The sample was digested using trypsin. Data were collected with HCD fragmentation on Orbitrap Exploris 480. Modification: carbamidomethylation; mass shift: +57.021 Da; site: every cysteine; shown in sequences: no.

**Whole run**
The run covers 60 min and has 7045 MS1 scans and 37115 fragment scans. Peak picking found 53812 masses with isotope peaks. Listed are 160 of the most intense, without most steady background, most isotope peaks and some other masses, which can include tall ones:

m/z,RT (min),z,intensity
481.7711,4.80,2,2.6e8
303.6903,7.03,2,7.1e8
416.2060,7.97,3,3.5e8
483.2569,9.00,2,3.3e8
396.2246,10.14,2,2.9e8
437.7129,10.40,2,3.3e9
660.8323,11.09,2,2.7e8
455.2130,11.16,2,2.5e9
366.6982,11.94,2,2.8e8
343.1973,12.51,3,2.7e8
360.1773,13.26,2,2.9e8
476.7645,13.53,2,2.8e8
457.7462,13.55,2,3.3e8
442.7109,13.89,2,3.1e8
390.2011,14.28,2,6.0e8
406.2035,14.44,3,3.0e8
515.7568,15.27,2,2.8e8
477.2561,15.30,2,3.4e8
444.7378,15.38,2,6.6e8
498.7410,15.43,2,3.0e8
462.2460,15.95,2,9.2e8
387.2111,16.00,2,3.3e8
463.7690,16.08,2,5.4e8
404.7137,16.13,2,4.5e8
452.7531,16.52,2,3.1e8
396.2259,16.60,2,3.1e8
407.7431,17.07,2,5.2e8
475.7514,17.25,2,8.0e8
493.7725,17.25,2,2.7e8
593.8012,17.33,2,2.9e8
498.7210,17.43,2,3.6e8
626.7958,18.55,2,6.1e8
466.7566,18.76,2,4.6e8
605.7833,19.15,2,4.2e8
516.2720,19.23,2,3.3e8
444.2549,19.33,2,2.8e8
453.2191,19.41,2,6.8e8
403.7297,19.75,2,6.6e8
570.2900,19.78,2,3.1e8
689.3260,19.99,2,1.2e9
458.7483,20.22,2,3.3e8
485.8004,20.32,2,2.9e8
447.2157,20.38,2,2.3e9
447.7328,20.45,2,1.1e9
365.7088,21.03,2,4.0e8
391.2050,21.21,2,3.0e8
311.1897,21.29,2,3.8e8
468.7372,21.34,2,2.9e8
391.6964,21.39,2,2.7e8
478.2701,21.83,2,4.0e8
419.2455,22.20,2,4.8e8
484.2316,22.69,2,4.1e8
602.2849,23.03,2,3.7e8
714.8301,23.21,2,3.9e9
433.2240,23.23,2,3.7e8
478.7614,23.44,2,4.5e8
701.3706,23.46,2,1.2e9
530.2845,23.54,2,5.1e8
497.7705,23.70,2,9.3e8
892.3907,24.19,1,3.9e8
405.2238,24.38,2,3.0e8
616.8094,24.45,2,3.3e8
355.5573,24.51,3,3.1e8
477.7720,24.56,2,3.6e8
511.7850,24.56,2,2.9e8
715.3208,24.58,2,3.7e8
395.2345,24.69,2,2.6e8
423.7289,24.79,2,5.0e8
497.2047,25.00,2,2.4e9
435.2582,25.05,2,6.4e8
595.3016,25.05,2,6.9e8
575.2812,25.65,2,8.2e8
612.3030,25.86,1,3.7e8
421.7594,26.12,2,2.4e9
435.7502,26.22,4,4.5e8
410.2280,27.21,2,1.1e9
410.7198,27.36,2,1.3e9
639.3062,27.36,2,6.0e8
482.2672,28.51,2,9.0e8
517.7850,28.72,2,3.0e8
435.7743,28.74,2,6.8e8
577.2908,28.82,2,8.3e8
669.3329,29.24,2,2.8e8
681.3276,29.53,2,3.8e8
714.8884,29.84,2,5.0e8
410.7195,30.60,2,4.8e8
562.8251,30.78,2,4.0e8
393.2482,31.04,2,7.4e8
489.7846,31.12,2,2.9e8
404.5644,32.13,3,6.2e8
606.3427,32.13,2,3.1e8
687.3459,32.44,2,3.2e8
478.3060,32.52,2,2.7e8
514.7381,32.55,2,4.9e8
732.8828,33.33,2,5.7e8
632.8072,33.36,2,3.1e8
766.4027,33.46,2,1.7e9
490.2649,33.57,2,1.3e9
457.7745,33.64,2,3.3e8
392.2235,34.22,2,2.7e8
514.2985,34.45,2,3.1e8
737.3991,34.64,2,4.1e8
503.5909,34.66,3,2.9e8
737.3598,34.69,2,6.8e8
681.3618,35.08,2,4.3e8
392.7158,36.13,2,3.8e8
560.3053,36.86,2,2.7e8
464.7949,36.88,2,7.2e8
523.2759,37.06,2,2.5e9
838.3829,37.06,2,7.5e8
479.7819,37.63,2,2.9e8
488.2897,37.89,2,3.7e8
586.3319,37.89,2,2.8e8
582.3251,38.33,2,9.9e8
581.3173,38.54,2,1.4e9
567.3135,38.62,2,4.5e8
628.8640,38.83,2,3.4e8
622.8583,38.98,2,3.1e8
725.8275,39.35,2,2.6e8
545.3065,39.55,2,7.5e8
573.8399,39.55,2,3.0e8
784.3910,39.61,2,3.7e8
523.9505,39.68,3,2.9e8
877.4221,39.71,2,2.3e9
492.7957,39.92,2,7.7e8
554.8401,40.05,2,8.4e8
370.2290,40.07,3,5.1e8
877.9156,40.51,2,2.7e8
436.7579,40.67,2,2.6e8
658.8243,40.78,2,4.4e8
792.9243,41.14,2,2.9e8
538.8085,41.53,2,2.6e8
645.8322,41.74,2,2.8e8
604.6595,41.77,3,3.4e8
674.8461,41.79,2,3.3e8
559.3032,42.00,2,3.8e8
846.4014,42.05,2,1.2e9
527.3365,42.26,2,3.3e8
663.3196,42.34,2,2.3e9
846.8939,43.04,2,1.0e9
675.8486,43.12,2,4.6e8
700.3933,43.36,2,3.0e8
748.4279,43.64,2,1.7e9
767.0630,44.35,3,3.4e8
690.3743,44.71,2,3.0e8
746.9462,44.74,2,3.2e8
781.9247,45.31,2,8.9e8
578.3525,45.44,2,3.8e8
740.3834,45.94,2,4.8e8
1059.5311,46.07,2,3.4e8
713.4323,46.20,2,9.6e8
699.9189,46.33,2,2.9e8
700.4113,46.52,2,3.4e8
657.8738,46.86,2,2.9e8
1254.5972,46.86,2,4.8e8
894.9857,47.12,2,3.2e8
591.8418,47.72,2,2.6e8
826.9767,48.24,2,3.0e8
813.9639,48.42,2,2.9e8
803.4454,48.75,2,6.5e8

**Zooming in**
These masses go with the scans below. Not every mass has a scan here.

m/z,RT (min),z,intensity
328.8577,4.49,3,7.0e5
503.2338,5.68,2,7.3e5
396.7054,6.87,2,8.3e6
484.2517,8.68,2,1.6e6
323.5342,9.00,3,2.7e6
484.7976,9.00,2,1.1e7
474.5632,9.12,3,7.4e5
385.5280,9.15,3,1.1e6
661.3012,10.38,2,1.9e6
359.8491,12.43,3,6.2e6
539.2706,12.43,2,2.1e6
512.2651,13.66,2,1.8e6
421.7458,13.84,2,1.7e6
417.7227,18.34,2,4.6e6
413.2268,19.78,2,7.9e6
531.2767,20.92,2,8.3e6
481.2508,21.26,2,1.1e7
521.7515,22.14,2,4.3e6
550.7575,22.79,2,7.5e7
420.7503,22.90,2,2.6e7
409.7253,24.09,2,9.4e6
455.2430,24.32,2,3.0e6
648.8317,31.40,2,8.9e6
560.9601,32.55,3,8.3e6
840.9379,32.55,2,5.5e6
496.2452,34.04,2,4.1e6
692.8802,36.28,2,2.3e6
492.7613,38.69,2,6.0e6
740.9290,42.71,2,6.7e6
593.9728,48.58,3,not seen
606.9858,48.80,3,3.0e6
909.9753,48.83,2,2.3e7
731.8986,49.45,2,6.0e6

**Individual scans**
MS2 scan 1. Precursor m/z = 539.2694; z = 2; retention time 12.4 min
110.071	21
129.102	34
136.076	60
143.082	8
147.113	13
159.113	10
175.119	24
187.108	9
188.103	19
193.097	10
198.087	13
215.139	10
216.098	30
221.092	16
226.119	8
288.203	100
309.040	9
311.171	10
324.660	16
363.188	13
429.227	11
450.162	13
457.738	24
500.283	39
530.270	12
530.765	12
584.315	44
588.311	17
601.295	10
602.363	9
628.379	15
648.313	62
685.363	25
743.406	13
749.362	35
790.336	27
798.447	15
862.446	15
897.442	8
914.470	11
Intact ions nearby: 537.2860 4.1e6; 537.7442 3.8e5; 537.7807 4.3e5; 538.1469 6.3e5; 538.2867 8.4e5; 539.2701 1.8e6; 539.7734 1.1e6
Interpretation: YGNDKPDLR (99%)
Identified fragments: y2 288.203; immonium Y 136.076; y4 500.283; b7 790.336; y8^2 457.738; y1 175.119; b2 221.092; y5 628.379; b4 450.162; y6 743.406; precursor-H2O^2 530.270; y7^2 429.227; y8 914.470; a2 193.097; y8-NH3 897.442

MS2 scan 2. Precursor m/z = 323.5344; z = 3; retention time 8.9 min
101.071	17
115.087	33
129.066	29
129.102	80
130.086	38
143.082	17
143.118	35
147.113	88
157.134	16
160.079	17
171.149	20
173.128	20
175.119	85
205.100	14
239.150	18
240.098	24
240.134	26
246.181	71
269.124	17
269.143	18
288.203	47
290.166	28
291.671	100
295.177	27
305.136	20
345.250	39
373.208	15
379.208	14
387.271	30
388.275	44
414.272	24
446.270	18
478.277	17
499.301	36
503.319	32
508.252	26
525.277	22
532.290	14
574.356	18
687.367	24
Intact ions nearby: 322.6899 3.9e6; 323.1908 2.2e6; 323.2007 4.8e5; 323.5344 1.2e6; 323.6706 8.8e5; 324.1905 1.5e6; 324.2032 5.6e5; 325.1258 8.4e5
Interpretation: KQPGNVVVK (99%)
Identified fragments: y1 147.113; y1-H2O 129.102; y2 246.181; y3 345.250; y1-NH3 130.086; b2-NH3 240.134; b5-NH3 508.252; b5 525.277; y3^2 173.128; b2-H2O 239.150; int PGN 269.124; immonium Q 101.071

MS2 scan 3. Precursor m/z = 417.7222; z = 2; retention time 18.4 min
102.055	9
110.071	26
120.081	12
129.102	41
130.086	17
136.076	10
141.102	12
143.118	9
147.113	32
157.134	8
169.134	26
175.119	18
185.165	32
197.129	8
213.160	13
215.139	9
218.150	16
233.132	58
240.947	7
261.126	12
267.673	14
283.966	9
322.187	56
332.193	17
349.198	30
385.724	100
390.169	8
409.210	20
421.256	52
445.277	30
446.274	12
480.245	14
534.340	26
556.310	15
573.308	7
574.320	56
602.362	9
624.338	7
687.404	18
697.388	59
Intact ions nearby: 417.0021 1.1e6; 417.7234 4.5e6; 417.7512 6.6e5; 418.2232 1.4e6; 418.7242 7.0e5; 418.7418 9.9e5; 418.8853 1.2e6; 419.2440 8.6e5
Interpretation: M[Oxidation]LELNAK (99%)
Identified fragments: precursor-CH4SO^2 385.724; a2 233.132; y5 574.320; y1-H2O 129.102; y1 147.113; y4 445.277; precursor-NH3^2 409.210; y6 687.404; y3 332.193; y1-NH3 130.086; y2 218.150; y5-H2O 556.310; b2 261.126; immonium E 102.055; b2-CH4SO 197.129; b3 390.169; b6-CH4SO 624.338

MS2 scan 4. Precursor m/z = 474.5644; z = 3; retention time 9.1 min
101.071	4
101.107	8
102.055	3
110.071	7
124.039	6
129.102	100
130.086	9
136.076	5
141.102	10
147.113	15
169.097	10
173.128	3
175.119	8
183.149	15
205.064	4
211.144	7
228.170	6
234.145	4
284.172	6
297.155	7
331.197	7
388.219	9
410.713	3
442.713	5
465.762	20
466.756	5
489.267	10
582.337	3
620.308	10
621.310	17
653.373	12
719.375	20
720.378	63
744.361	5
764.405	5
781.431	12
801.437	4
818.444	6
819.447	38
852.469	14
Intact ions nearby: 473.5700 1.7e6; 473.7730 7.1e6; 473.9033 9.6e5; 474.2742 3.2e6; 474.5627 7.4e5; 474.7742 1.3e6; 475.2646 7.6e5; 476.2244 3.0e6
Interpretation: KSVHEPM[Oxidation]ETGYK (60%)
Identified fragments: y1-H2O 129.102; y1 147.113; y1-NH3 130.086; a1 101.107; immonium H 110.071; immonium Y 136.076; immonium E 102.055
Further peaks fit a co-eluting peptide: KVVMTGPSK [z=2] - b2 228.170; y2 234.145; y3 331.197; y4 388.219; y5 489.267; y6 620.308; y7 719.375; y8 818.444

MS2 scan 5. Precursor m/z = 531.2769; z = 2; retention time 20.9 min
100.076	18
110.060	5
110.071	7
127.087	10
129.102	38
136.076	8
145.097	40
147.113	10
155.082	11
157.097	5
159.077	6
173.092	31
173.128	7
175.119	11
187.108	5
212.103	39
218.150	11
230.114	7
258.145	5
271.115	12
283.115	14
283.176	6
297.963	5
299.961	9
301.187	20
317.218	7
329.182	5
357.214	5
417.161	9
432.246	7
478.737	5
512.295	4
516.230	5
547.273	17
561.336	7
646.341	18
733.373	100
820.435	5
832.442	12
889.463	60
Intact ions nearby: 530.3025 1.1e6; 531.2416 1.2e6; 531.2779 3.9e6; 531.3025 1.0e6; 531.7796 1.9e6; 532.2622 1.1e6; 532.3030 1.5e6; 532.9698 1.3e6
Interpretation: ATGVSVDDVAK (99%)
Identified fragments: y7 733.373; y9 889.463; a2 145.097; b3-H2O 212.103; y1-H2O 129.102; b2 173.092; a4 301.187; y6 646.341; y5 547.273; y8 832.442; b2-H2O 155.082; y2 218.150; y1 147.113; int SVDD 417.161; b3 230.114; y3 317.218; y4 432.246; int TG 159.077; int VS 187.108; int GV 157.097; b4 329.182; int TGV 258.145

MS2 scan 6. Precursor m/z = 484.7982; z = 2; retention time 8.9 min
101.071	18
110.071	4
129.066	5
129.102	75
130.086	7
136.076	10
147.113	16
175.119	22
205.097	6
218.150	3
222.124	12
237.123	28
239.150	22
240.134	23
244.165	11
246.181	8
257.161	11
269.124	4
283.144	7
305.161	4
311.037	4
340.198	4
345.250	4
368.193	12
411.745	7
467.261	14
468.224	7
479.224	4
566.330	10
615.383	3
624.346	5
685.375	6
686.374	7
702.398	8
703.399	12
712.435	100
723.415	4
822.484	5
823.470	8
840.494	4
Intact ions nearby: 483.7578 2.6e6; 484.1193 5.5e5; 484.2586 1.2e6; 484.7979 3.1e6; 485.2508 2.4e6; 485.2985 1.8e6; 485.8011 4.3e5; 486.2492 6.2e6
Same neutral mass as scan 2, in a different charge state and at about the same time. Recurring here: that scan's y1, y2 and y3.
Interpretation: KQPGNVVVK (99%)
Identified fragments: y7 712.435; y1-H2O 129.102; b2-NH3 240.134; b2-H2O 239.150; immonium Q 101.071; y1 147.113; int PGNVV 467.261; int PGNV 368.193; b2 257.161; int PGNVVV 566.330; y8-NH3 823.470; y2 246.181; b8^2 411.745; y1-NH3 130.086; b6 624.346; b8 822.484; b7 723.415; y8 840.494; int PGN 269.124; y3 345.250; y6 615.383

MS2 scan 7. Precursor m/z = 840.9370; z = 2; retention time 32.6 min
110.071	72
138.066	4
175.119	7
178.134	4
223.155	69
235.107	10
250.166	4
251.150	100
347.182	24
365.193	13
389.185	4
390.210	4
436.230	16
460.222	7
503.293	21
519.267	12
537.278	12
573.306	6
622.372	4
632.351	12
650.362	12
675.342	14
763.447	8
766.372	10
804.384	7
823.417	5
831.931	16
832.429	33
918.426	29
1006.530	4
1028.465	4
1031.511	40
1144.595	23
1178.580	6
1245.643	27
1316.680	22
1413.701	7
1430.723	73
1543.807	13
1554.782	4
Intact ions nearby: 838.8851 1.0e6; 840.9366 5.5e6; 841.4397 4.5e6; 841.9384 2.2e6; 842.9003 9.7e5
Interpretation: HLNATIINEGDINTR (99%)
Identified fragments: b2 251.150; y13 1430.723; immonium H 110.071; a2 223.155; y9 1031.511; precursor-NH3^2 832.429; y8 918.426; y11 1245.643; b3-H2O 347.182; y10 1144.595; y12 1316.680; y4 503.293; b4 436.230; precursor-H2O^2 831.931; y6 675.342; y14 1543.807; b3 365.193; b5 537.278; b5-H2O 519.267; b6-H2O 632.351; b6 650.362; b7 763.447; y13-NH3 1413.701; y1 175.119; y7 804.384; b11 1178.580; y3 390.210; b9 1006.530

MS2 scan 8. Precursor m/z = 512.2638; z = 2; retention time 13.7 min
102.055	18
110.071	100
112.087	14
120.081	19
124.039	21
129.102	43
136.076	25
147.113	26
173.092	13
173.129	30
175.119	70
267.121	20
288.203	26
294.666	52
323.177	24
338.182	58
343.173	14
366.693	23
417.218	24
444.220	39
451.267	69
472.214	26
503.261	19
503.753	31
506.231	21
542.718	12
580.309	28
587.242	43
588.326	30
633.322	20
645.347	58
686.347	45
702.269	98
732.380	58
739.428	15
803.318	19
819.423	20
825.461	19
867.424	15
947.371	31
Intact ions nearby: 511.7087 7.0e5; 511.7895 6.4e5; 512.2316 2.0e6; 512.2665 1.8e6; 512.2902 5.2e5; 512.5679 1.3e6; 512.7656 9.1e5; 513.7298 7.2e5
Interpretation: RTADIEYR (98%)
Identified fragments: y1 175.119; y2 338.182; b6 686.347; b4 444.220; precursor-NH3^2 503.753; y4 580.309; immonium Y 136.076; precursor-H2O^2 503.261; immonium E 102.055; y7 867.424; immonium R-NH3 112.087
Further peaks fit a co-eluting peptide: RGEEDDTSGHYLR [z=3] - y2 288.203; b3 343.173; y3 451.267; b4 472.214; b5 587.242; y4 588.326; y5 645.347; b6 702.269; y6 732.380; b7 803.318; b9 947.371

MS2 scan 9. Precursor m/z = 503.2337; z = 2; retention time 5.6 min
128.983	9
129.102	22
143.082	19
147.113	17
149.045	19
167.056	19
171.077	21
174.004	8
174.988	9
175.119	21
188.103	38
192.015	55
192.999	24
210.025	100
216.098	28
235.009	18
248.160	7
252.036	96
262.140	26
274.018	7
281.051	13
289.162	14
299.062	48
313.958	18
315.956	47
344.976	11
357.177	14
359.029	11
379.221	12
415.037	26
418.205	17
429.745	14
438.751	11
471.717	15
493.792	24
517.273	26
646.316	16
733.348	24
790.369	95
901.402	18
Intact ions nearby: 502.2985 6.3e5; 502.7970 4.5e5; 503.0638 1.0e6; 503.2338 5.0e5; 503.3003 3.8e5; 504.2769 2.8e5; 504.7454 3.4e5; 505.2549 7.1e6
Interpretation: NTGSEVENR (99%)
Identified fragments: y7 790.369; a2 188.103; b2 216.098; y4 517.273; y6 733.348; y1 175.119; y3 418.205; y5 646.316; y2 289.162

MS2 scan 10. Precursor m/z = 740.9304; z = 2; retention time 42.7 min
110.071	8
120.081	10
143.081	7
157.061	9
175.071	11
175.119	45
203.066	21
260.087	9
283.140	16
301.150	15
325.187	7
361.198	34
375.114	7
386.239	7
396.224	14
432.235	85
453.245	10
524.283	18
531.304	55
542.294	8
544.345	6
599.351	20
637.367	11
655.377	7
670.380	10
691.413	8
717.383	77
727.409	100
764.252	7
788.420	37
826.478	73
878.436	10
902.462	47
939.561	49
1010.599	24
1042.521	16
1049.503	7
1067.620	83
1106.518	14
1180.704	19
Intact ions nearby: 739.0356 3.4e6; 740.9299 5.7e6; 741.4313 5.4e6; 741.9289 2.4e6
Interpretation: AAGTLGALVGAPVVER (99%)
Identified fragments: y7 727.409; y11 1067.620; y8 826.478; y9 939.561; y1 175.119; y10 1010.599; y5 599.351; y12 1180.704; b7-H2O 524.283; b4-H2O 283.140; b4 301.150; b5-H2O 396.224; b8-H2O 637.367; b6-H2O 453.245; b7 542.294; int VGAP 325.187; b2 143.081; b8 655.377

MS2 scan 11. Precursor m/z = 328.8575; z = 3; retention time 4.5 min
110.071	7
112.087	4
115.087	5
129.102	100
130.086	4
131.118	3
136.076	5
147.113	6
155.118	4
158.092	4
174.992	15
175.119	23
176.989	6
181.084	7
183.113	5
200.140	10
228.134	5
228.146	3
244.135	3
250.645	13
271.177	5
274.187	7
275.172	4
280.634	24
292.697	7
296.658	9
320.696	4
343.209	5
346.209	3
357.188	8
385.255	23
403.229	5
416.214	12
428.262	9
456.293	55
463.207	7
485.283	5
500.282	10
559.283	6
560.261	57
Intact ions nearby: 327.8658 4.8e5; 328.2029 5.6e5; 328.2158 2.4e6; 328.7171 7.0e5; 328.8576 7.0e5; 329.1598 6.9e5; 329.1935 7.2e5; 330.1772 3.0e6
Interpretation: TLGRGDLPR (65%)
Identified fragments: y3 385.255; y1 175.119; y4^2 250.645; y4 500.282; b4 428.262; b5 485.283; y1-NH3 158.092; immonium R-NH3 112.087

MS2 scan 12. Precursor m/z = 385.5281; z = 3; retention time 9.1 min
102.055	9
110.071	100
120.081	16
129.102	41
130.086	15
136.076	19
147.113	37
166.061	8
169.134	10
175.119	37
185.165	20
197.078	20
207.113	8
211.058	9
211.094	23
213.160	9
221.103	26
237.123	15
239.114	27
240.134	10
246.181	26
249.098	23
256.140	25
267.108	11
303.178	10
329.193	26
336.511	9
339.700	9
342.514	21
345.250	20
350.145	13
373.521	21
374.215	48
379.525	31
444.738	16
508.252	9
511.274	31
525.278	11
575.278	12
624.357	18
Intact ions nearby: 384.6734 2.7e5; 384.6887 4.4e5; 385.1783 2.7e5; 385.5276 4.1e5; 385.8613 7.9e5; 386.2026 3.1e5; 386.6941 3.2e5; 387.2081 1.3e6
Interpretation: EHTYLHAQR (99%)
Identified fragments: immonium H 110.071; y3 374.215; y1 175.119; precursor-H2O^3 379.525; y4 511.274; a2 239.114; y4^2 256.140; b2-H2O 249.098; y8^3 342.514; immonium Y 136.076; y5 624.357; y7^2 444.738; b3-H2O 350.145; b2 267.108; y2 303.178; a1 102.055

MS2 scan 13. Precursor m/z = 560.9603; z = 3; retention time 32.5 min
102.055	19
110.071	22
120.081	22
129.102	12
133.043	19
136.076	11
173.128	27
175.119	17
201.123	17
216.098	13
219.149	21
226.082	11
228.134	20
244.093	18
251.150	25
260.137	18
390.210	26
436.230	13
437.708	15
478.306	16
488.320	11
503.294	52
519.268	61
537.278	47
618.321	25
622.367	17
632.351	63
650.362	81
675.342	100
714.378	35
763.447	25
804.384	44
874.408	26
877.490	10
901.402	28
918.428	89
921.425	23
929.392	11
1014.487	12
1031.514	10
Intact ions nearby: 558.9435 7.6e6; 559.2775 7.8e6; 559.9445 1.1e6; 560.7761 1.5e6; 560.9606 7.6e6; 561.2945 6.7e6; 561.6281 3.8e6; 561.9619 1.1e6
Same neutral mass as scan 7, at another charge and at about the same time. Shared peaks include scan 7's b7, y1, y3, y4, y6, y7, y8 and y9.
Interpretation: HLNATIINEGDINTR (99%)
Identified fragments: y6 675.342; y8 918.428; b6 650.362; b6-H2O 632.351; b5-H2O 519.268; y4 503.294; b5 537.278; y7 804.384; y8-NH3 901.402; y3 390.210; y5 618.321; b7 763.447; b2 251.150; immonium H 110.071; int LN 228.134; immonium E 102.055; int NE 244.093; b5-H2O^2 260.137; y1 175.119; a6 622.367; b4 436.230; int NT 216.098; y9-NH3 1014.487; int NE-H2O 226.082; b8 877.490; y9 1031.514

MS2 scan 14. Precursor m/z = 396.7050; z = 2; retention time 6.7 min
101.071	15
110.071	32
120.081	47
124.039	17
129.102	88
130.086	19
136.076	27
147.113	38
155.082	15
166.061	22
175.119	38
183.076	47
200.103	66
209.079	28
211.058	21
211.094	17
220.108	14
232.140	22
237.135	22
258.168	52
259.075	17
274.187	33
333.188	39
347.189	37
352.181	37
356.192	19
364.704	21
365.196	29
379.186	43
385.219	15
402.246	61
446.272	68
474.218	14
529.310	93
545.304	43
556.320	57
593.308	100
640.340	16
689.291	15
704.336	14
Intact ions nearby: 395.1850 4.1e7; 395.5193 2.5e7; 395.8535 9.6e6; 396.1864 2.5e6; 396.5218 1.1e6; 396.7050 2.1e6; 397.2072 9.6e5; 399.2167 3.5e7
Interpretation: AQM[Oxidation]LTGR (99%)
Identified fragments: y5 593.308; y5-CH4SO 529.310; y4 446.272; b2 200.103; b2-NH3 183.076; y3 333.188; y1 175.119; y6-H2O^2 352.181; y2 232.140; precursor-CH4SO^2 364.704; immonium Q 101.071; y6-NH3 704.336

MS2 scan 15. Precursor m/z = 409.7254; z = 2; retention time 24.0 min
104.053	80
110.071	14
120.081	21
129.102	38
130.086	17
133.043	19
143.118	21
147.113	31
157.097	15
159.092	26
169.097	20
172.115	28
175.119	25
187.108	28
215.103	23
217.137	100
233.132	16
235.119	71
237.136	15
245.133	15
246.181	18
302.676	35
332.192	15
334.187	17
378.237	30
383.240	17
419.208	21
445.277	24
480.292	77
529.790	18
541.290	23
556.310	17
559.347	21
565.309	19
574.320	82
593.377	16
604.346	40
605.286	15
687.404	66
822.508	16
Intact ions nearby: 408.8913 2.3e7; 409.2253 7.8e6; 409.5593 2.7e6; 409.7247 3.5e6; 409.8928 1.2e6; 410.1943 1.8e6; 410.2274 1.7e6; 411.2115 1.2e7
Relative to scan 3, this peptide measures about 15.99 Da lighter. Shared peaks include that scan's y1, y3, y4, y5 and y6. Shifted by that mass: that scan's b2 to 245.133.
Interpretation: MLELNAK (99%)
Identified fragments: a2 217.137; y5 574.320; immonium M 104.053; y6 687.404; y1-H2O 129.102; y1 147.113; y4 445.277; y1-NH3 130.086; y5-H2O 556.310; b2 245.133; y3 332.192

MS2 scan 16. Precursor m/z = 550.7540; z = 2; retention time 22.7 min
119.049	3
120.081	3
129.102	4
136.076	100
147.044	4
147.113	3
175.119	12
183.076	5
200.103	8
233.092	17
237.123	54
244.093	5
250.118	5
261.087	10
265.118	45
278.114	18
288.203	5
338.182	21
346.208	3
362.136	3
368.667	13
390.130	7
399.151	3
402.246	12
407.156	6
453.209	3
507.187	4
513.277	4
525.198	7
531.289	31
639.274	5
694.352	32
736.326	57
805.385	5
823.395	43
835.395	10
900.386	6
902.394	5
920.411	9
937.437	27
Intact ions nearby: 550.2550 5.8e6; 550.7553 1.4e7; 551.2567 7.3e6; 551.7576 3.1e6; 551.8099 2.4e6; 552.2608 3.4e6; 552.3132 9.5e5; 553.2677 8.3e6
Interpretation: YNEYENLR (99%)
Identified fragments: immonium Y 136.076; y6 823.395; y5 694.352; y4 531.289; y7 937.437; b2 278.114; y1 175.119; y3 402.246; b2-NH3 261.087; y7-NH3 920.411; b3-NH3 390.130; b3 407.156; y6-H2O 805.385; int NE 244.093; a2 250.118; y2 288.203; y4-H2O 513.277
Further peaks fit a co-eluting peptide: TYVPADDYR [z=2] - b2 265.118; y2 338.182; y3 453.209; y5 639.274; y6 736.326; y7 835.395

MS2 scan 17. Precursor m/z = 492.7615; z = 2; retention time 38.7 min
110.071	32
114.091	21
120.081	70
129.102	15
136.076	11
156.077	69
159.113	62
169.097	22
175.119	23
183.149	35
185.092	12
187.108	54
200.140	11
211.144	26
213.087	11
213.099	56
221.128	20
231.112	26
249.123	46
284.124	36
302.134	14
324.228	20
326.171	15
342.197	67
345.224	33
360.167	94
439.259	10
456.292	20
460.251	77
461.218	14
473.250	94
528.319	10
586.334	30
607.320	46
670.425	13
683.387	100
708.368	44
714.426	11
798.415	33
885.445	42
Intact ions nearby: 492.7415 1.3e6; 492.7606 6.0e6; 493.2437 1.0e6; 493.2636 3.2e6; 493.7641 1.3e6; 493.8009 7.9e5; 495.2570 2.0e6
Interpretation: VSDPIIFGH (99%)
Identified fragments: y6 683.387; y4 473.250; y3 360.167; immonium F 120.081; y1 156.077; y6^2 342.197; a2 159.113; y2 213.099; b2 187.108; y8 885.445; b3-H2O 284.124; int PI-CO 183.149; y7 798.415; immonium H 110.071; y5 586.334; int PI 211.144; b2-H2O 169.097; int PII 324.228; int DPI 326.171; b3 302.134; int DP-CO 185.092; int DP 213.087; int PIIFG 528.319

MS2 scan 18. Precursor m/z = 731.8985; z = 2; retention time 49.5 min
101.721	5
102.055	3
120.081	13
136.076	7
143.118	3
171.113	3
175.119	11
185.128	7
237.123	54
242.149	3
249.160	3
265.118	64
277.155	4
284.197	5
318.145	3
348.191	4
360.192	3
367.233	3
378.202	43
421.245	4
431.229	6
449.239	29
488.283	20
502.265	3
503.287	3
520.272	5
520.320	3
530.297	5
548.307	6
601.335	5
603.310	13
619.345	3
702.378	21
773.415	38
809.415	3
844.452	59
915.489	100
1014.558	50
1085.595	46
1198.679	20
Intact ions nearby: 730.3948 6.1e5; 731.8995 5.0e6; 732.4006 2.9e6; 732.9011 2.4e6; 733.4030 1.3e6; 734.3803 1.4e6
Interpretation: TYLAVAAAVDALER (99%)
Identified fragments: y9 915.489; b2 265.118; y8 844.452; a2 237.123; y10 1014.558; y11 1085.595; b3 378.202; y7 773.415; b4 449.239; y6 702.378; y12 1198.679; y4 488.283; y5 603.310; y1 175.119; int LA 185.128; immonium Y 136.076; b4-H2O 431.229; b5 548.307; b5-H2O 530.297; b6-H2O 601.335; int LAV 284.197; int YLA 348.191; int YL 277.155; a4 421.245; int AV 171.113; immonium E 102.055; int AV-CO 143.118; b3-H2O 360.192; int AVA 242.149; int YL-CO 249.160; b6 619.345

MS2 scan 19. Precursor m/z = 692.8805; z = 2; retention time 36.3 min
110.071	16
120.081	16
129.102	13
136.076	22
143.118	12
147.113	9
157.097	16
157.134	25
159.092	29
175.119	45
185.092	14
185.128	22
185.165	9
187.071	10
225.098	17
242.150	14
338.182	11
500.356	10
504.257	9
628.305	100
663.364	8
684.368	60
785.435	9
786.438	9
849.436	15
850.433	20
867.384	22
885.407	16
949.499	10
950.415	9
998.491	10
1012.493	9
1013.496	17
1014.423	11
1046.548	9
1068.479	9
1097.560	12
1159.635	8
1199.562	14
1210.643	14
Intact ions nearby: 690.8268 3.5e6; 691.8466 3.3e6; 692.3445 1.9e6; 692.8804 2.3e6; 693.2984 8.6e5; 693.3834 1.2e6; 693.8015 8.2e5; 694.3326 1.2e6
Interpretation: RDEQNLELVLR (90%)
Identified fragments: precursor-NH3^2 684.368; y1 175.119; b7 885.407; b10 1210.643; b9 1097.560; b8 998.491; y4 500.356

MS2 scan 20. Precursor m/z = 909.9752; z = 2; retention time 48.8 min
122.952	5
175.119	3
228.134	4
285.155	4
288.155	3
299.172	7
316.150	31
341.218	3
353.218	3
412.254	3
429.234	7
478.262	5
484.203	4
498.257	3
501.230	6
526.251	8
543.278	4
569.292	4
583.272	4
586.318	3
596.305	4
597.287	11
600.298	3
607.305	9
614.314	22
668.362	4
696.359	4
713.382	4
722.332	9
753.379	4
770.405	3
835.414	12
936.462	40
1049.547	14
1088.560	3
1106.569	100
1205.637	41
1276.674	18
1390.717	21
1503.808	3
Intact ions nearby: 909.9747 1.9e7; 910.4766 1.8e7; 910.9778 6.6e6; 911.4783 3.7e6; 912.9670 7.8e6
Interpretation: SDILNAVGITLDETTTR (99%)
Identified fragments: y10 1106.569; y11 1205.637; y8 936.462; b3 316.150; b6 614.314; y13 1390.717; y12 1276.674; y9 1049.547; y7 835.414; b6-NH3 597.287; y5 607.305; y6 722.332; b5-NH3 526.251; b4 429.234; int LNA 299.172; y4 478.262; b5 543.278; b7 713.382; int LN 228.134; b7-NH3 696.359; int NAV 285.155; b8-NH3 753.379; b6-H2O 596.305; b8 770.405; a6 586.318; int ILNA 412.254; y14 1503.808; a3 288.155; y1 175.119; int ILN 341.218; y10-H2O 1088.560

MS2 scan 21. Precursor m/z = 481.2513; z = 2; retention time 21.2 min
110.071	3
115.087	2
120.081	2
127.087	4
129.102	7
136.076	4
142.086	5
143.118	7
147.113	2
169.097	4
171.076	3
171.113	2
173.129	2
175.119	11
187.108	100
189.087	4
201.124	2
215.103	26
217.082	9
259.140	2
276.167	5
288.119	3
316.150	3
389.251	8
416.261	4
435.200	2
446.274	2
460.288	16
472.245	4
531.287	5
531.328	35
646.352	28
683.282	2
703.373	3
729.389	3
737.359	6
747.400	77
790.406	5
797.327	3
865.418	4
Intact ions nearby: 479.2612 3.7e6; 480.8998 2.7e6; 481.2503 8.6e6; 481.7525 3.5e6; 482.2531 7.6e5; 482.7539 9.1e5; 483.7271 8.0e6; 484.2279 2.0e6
Interpretation: DVTDAALTR (99%)
Identified fragments: a2 187.108; y7 747.400; y5 531.328; y6 646.352; b2 215.103; y4 460.288; y1 175.119; int TD 217.082; y3 389.251; y2 276.167; int TD-CO 189.087; precursor-H2O^2 472.245; int TDA 288.119; b3 316.150; y7-H2O 729.389; y2-NH3 259.140; int VT 201.124; int VT-CO 173.129

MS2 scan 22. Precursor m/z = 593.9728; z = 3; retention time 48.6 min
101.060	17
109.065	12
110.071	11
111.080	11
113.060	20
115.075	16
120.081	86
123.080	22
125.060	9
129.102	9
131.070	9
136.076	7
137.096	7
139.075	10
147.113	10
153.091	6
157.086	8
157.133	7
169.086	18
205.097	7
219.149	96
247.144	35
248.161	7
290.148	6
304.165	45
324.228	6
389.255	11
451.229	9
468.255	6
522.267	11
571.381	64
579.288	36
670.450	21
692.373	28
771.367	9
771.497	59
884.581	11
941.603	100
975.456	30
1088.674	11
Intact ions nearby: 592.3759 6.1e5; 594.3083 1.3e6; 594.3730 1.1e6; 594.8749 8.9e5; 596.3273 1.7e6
Interpretation: HELAQLLGFENYAFK (90%)
Identified fragments: immonium F 120.081; b5 579.288; y8 975.456; b6 692.373; immonium H 110.071; y1 147.113; b4 451.229; y1-H2O 129.102; y6 771.367; immonium Y 136.076; b5^2 290.148

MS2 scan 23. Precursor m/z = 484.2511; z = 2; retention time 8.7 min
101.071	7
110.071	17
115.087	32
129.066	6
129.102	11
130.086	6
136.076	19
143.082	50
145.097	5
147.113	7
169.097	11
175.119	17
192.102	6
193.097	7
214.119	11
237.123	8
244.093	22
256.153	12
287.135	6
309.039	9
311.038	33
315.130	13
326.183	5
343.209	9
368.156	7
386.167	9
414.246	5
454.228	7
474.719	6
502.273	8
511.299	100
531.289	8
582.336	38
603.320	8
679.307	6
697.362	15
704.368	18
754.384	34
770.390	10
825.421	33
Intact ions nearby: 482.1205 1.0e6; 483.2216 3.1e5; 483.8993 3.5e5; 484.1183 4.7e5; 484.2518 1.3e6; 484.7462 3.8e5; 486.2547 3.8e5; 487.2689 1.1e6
Interpretation: AAAGDAPAPAR (99%)
Identified fragments: y5 511.299; b2 143.082; y6 582.336; y8 754.384; y9 825.421; a2 115.087; int AGD 244.093; y1 175.119; y7 697.362; int AAGD 315.130; y5^2 256.153; b3 214.119; int AP 169.097; y3 343.209; b5 386.167; int AG-CO 101.071; b5-H2O 368.156; int AG 129.066; y3-NH3 326.183; y4 414.246

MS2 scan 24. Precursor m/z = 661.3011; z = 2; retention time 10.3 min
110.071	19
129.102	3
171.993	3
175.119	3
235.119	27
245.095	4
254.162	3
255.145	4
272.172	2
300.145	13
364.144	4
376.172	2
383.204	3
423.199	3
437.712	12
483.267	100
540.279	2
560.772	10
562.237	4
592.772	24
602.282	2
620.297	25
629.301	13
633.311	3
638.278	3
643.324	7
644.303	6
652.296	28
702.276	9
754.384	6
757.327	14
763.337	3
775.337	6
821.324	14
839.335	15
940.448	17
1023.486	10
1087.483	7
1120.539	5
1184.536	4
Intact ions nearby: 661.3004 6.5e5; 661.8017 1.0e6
Interpretation: HPM[Oxidation]GEGVDPNPR (99%)
Identified fragments: y4 483.267; precursor-H2O^2 652.296; b2 235.119; y11^2 592.772; immonium H 110.071; y9 940.448; b8 839.335; b8-H2O 821.324; precursor-CH4SO^2 629.301; y11-CH4SO^2 560.772; y10-CH4SO 1023.486; y10 1087.483; y7 754.384; b8-CH4SO 775.337; y11-CH4SO 1120.539; b3-H2O 364.144; int PM[Oxidation] 245.095; y11 1184.536; y2-NH3 255.145; y1 175.119; y2-H2O 254.162; y2 272.172

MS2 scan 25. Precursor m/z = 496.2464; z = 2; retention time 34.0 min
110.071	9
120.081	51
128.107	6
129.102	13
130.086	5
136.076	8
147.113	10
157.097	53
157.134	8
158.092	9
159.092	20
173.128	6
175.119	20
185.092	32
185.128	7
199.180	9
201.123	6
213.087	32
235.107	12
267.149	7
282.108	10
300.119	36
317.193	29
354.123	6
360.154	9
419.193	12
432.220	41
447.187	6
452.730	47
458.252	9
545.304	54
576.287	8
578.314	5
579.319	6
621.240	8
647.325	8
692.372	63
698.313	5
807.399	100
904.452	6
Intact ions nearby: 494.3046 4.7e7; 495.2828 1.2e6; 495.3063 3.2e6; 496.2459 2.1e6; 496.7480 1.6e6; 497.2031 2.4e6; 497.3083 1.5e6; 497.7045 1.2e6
Interpretation: SPDFLDAAR (99%)
Identified fragments: y7 807.399; y6 692.372; y5 545.304; a2 157.097; immonium F 120.081; y8^2 452.730; y4 432.220; b3 300.119; int PD 213.087; b2 185.092; y3 317.193; y1 175.119; a4 419.193; b3-H2O 282.108; int PDF 360.154; y1-NH3 158.092; b4 447.187; y8 904.452

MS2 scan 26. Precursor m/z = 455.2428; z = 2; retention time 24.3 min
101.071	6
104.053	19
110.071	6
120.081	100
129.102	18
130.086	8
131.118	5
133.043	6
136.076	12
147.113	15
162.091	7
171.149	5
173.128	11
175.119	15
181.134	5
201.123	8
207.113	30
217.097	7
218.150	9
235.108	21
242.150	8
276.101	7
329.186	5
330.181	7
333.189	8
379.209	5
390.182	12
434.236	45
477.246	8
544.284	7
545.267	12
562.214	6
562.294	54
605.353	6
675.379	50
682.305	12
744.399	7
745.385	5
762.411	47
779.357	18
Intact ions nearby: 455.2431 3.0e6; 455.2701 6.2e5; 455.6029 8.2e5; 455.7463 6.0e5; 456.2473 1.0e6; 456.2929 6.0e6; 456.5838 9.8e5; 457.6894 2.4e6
Interpretation: FSLQTSAR (99%)
Identified fragments: immonium F 120.081; y5 562.294; y6 675.379; y7 762.411; y4 434.236; a2 207.113; b2 235.108; y1 175.119; y5-NH3 545.267; int SL-CO 173.128; y3 333.189; int SL 201.123; int LQ 242.150; y5-H2O 544.284; b3-H2O 330.181; b2-H2O 217.097; y7-H2O 744.399; immonium Q 101.071; y7-NH3 745.385; y6-H2O^2 329.186

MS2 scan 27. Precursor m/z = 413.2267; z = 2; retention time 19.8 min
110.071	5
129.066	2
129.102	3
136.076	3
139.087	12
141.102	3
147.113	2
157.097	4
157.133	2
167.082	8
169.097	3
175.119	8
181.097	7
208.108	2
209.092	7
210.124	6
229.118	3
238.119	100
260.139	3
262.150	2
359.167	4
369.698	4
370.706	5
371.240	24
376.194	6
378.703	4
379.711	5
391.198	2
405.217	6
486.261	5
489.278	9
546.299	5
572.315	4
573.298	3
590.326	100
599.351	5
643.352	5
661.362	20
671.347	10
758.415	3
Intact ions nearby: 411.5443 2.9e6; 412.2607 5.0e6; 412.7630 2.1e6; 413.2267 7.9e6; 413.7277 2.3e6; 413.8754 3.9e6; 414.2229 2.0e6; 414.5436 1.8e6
Interpretation: EPLDPVR (90%)
Identified fragments: y3 371.240; y1 175.119; b2-H2O 209.092; y5 599.351; y4 486.261

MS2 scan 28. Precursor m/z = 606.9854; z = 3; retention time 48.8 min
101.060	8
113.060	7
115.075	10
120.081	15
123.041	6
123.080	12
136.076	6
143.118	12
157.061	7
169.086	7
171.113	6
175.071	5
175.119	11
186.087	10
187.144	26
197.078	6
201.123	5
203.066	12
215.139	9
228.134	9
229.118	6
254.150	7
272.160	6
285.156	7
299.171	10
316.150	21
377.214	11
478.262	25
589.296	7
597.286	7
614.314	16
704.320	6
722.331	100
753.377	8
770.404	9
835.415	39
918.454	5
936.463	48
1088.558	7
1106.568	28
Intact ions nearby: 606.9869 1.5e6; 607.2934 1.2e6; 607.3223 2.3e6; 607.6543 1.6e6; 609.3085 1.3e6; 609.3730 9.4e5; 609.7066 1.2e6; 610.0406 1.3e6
The same neutral mass as scan 20, in a different charge state and at about the same time. The peaks in common include scan 20's b6, b8, y1, y4, y6, y7, y8 and y10.
Interpretation: SDILNAVGITLDETTTR (99%)
Identified fragments: y6 722.331; y8 936.463; y7 835.415; y10 1106.568; int IT-CO 187.144; y4 478.262; b3 316.150; b6 614.314; b2 203.066; int AV-CO 143.118; y3 377.214; y1 175.119; int NA 186.087; int LNA 299.171; int IT 215.139; b8 770.404; int LN 228.134; b8-NH3 753.377; int GIT-H2O 254.150; int NAV 285.156; b6-NH3 597.286; y5-H2O 589.296; y10-H2O 1088.558; y6-H2O 704.320; int GIT 272.160; int DI 229.118; int AV 171.113; a2 175.071; int DI-CO 201.123; y8-H2O 918.454

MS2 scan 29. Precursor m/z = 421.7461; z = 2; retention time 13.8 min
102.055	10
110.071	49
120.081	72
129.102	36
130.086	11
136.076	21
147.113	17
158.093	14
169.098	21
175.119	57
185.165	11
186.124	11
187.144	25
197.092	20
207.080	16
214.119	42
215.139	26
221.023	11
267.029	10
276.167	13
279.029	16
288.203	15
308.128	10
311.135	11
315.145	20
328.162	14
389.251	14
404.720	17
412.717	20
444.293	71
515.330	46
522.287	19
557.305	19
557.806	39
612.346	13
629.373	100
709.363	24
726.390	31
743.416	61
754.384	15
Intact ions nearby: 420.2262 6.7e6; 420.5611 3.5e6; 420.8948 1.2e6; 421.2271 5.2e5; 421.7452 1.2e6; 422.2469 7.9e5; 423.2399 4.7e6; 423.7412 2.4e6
Interpretation: VNNAGVLR (99%)
Identified fragments: y6 629.373; y4 444.293; y7 743.416; y1 175.119; y5 515.330; b2 214.119; y7-NH3 726.390; b2-NH3 197.092; y2 288.203; b3 328.162; y1-NH3 158.093; y6-NH3 612.346; b3-NH3 311.135; a2 186.124

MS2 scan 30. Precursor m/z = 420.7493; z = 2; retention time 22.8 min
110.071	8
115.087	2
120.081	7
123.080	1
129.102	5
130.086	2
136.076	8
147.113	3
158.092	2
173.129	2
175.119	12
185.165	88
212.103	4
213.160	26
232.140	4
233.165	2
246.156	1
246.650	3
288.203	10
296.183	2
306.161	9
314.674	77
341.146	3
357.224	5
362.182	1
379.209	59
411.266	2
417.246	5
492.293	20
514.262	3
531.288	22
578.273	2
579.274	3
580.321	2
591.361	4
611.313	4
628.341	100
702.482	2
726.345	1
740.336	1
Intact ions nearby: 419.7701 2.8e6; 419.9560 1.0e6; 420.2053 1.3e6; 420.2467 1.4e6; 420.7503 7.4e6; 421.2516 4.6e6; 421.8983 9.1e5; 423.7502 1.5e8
Interpretation: LVPNELR (90%)
Identified fragments: y5 628.341; a2 185.165; y5^2 314.674; b2 213.160; y4 531.288; y1 175.119; y2 288.203; y5-NH3^2 306.161; y3 417.246; int PN 212.103; y5-NH3 611.313; int PNE 341.146; y4-NH3 514.262; y1-NH3 158.092

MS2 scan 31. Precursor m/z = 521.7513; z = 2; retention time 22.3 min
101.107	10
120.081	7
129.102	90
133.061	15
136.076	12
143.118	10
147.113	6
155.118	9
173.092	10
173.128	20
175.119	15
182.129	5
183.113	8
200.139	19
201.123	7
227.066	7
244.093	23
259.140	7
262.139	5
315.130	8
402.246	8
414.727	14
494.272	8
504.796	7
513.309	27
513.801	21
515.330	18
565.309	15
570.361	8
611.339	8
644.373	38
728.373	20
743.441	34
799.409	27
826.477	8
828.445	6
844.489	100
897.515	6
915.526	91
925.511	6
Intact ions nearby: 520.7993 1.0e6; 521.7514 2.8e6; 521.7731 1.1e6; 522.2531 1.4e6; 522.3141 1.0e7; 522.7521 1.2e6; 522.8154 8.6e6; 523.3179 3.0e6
Interpretation: DQAYAYGVR (95%)
Identified fragments: y7 799.409; b2 244.093; y6 728.373; y1 175.119; y5 565.309; immonium Y 136.076; b3 315.130; y4 494.272; b2-NH3 227.066
Further peaks fit a co-eluting peptide: KATVELLNR [z=2] - b2 200.139; y3 402.246; y4 515.330; y5 644.373; y6 743.441; y7 844.489; y8 915.526

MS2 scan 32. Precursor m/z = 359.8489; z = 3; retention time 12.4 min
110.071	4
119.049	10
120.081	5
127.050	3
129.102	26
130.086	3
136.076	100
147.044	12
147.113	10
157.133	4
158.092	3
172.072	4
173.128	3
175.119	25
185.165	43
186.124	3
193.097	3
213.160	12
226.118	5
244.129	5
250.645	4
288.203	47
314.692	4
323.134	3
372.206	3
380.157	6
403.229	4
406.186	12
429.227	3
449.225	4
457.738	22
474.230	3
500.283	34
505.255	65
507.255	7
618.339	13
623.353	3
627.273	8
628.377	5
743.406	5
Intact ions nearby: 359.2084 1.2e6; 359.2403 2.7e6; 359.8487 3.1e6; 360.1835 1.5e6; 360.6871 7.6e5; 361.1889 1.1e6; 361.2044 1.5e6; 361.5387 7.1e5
Same neutral mass as scan 1, at another charge and at about the same time. The peaks in common include scan 1's y1, y2, y4, y5, y6, y7^2 and y8^2.
Interpretation: YGNDKPDLR (99%)
Identified fragments: immonium Y 136.076; y2 288.203; y4 500.283; y1 175.119; y8^2 457.738; int DK 244.129; y6 743.406; y5 628.377; int GN 172.072; y5^2 314.692; y4^2 250.645; y8-NH3^2 449.225; y3 403.229; a2 193.097; y1-NH3 158.092; y7^2 429.227; y6^2 372.206

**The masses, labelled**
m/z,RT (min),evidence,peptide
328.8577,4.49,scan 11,TLGRGDLPR (uncertain)
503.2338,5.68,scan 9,NTGSEVENR
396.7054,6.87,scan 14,AQM[Oxidation]LTGR
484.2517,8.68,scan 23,AAAGDAPAPAR
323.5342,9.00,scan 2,KQPGNVVVK
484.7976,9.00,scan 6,KQPGNVVVK
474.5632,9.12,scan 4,KSVHEPM[Oxidation]ETGYK (uncertain)
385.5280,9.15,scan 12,EHTYLHAQR
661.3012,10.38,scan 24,HPM[Oxidation]GEGVDPNPR
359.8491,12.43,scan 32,YGNDKPDLR
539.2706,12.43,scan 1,YGNDKPDLR
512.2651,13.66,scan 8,RTADIEYR
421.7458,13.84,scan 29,VNNAGVLR
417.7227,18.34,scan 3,M[Oxidation]LELNAK
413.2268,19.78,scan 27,EPLDPVR
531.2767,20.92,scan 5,ATGVSVDDVAK
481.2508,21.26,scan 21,DVTDAALTR
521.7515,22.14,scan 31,DQAYAYGVR
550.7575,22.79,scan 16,YNEYENLR
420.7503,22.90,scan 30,LVPNELR
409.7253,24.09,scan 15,MLELNAK
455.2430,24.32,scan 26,FSLQTSAR
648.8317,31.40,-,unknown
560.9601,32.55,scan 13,HLNATIINEGDINTR
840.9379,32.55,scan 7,HLNATIINEGDINTR
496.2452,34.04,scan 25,SPDFLDAAR
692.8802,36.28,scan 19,RDEQNLELVLR
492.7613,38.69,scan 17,VSDPIIFGH
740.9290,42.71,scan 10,AAGTLGALVGAPVVER
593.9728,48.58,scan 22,HELAQLLGFENYAFK
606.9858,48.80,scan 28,SDILNAVGITLDETTTR
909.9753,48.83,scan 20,SDILNAVGITLDETTTR
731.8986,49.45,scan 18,TYLAVAAAVDALER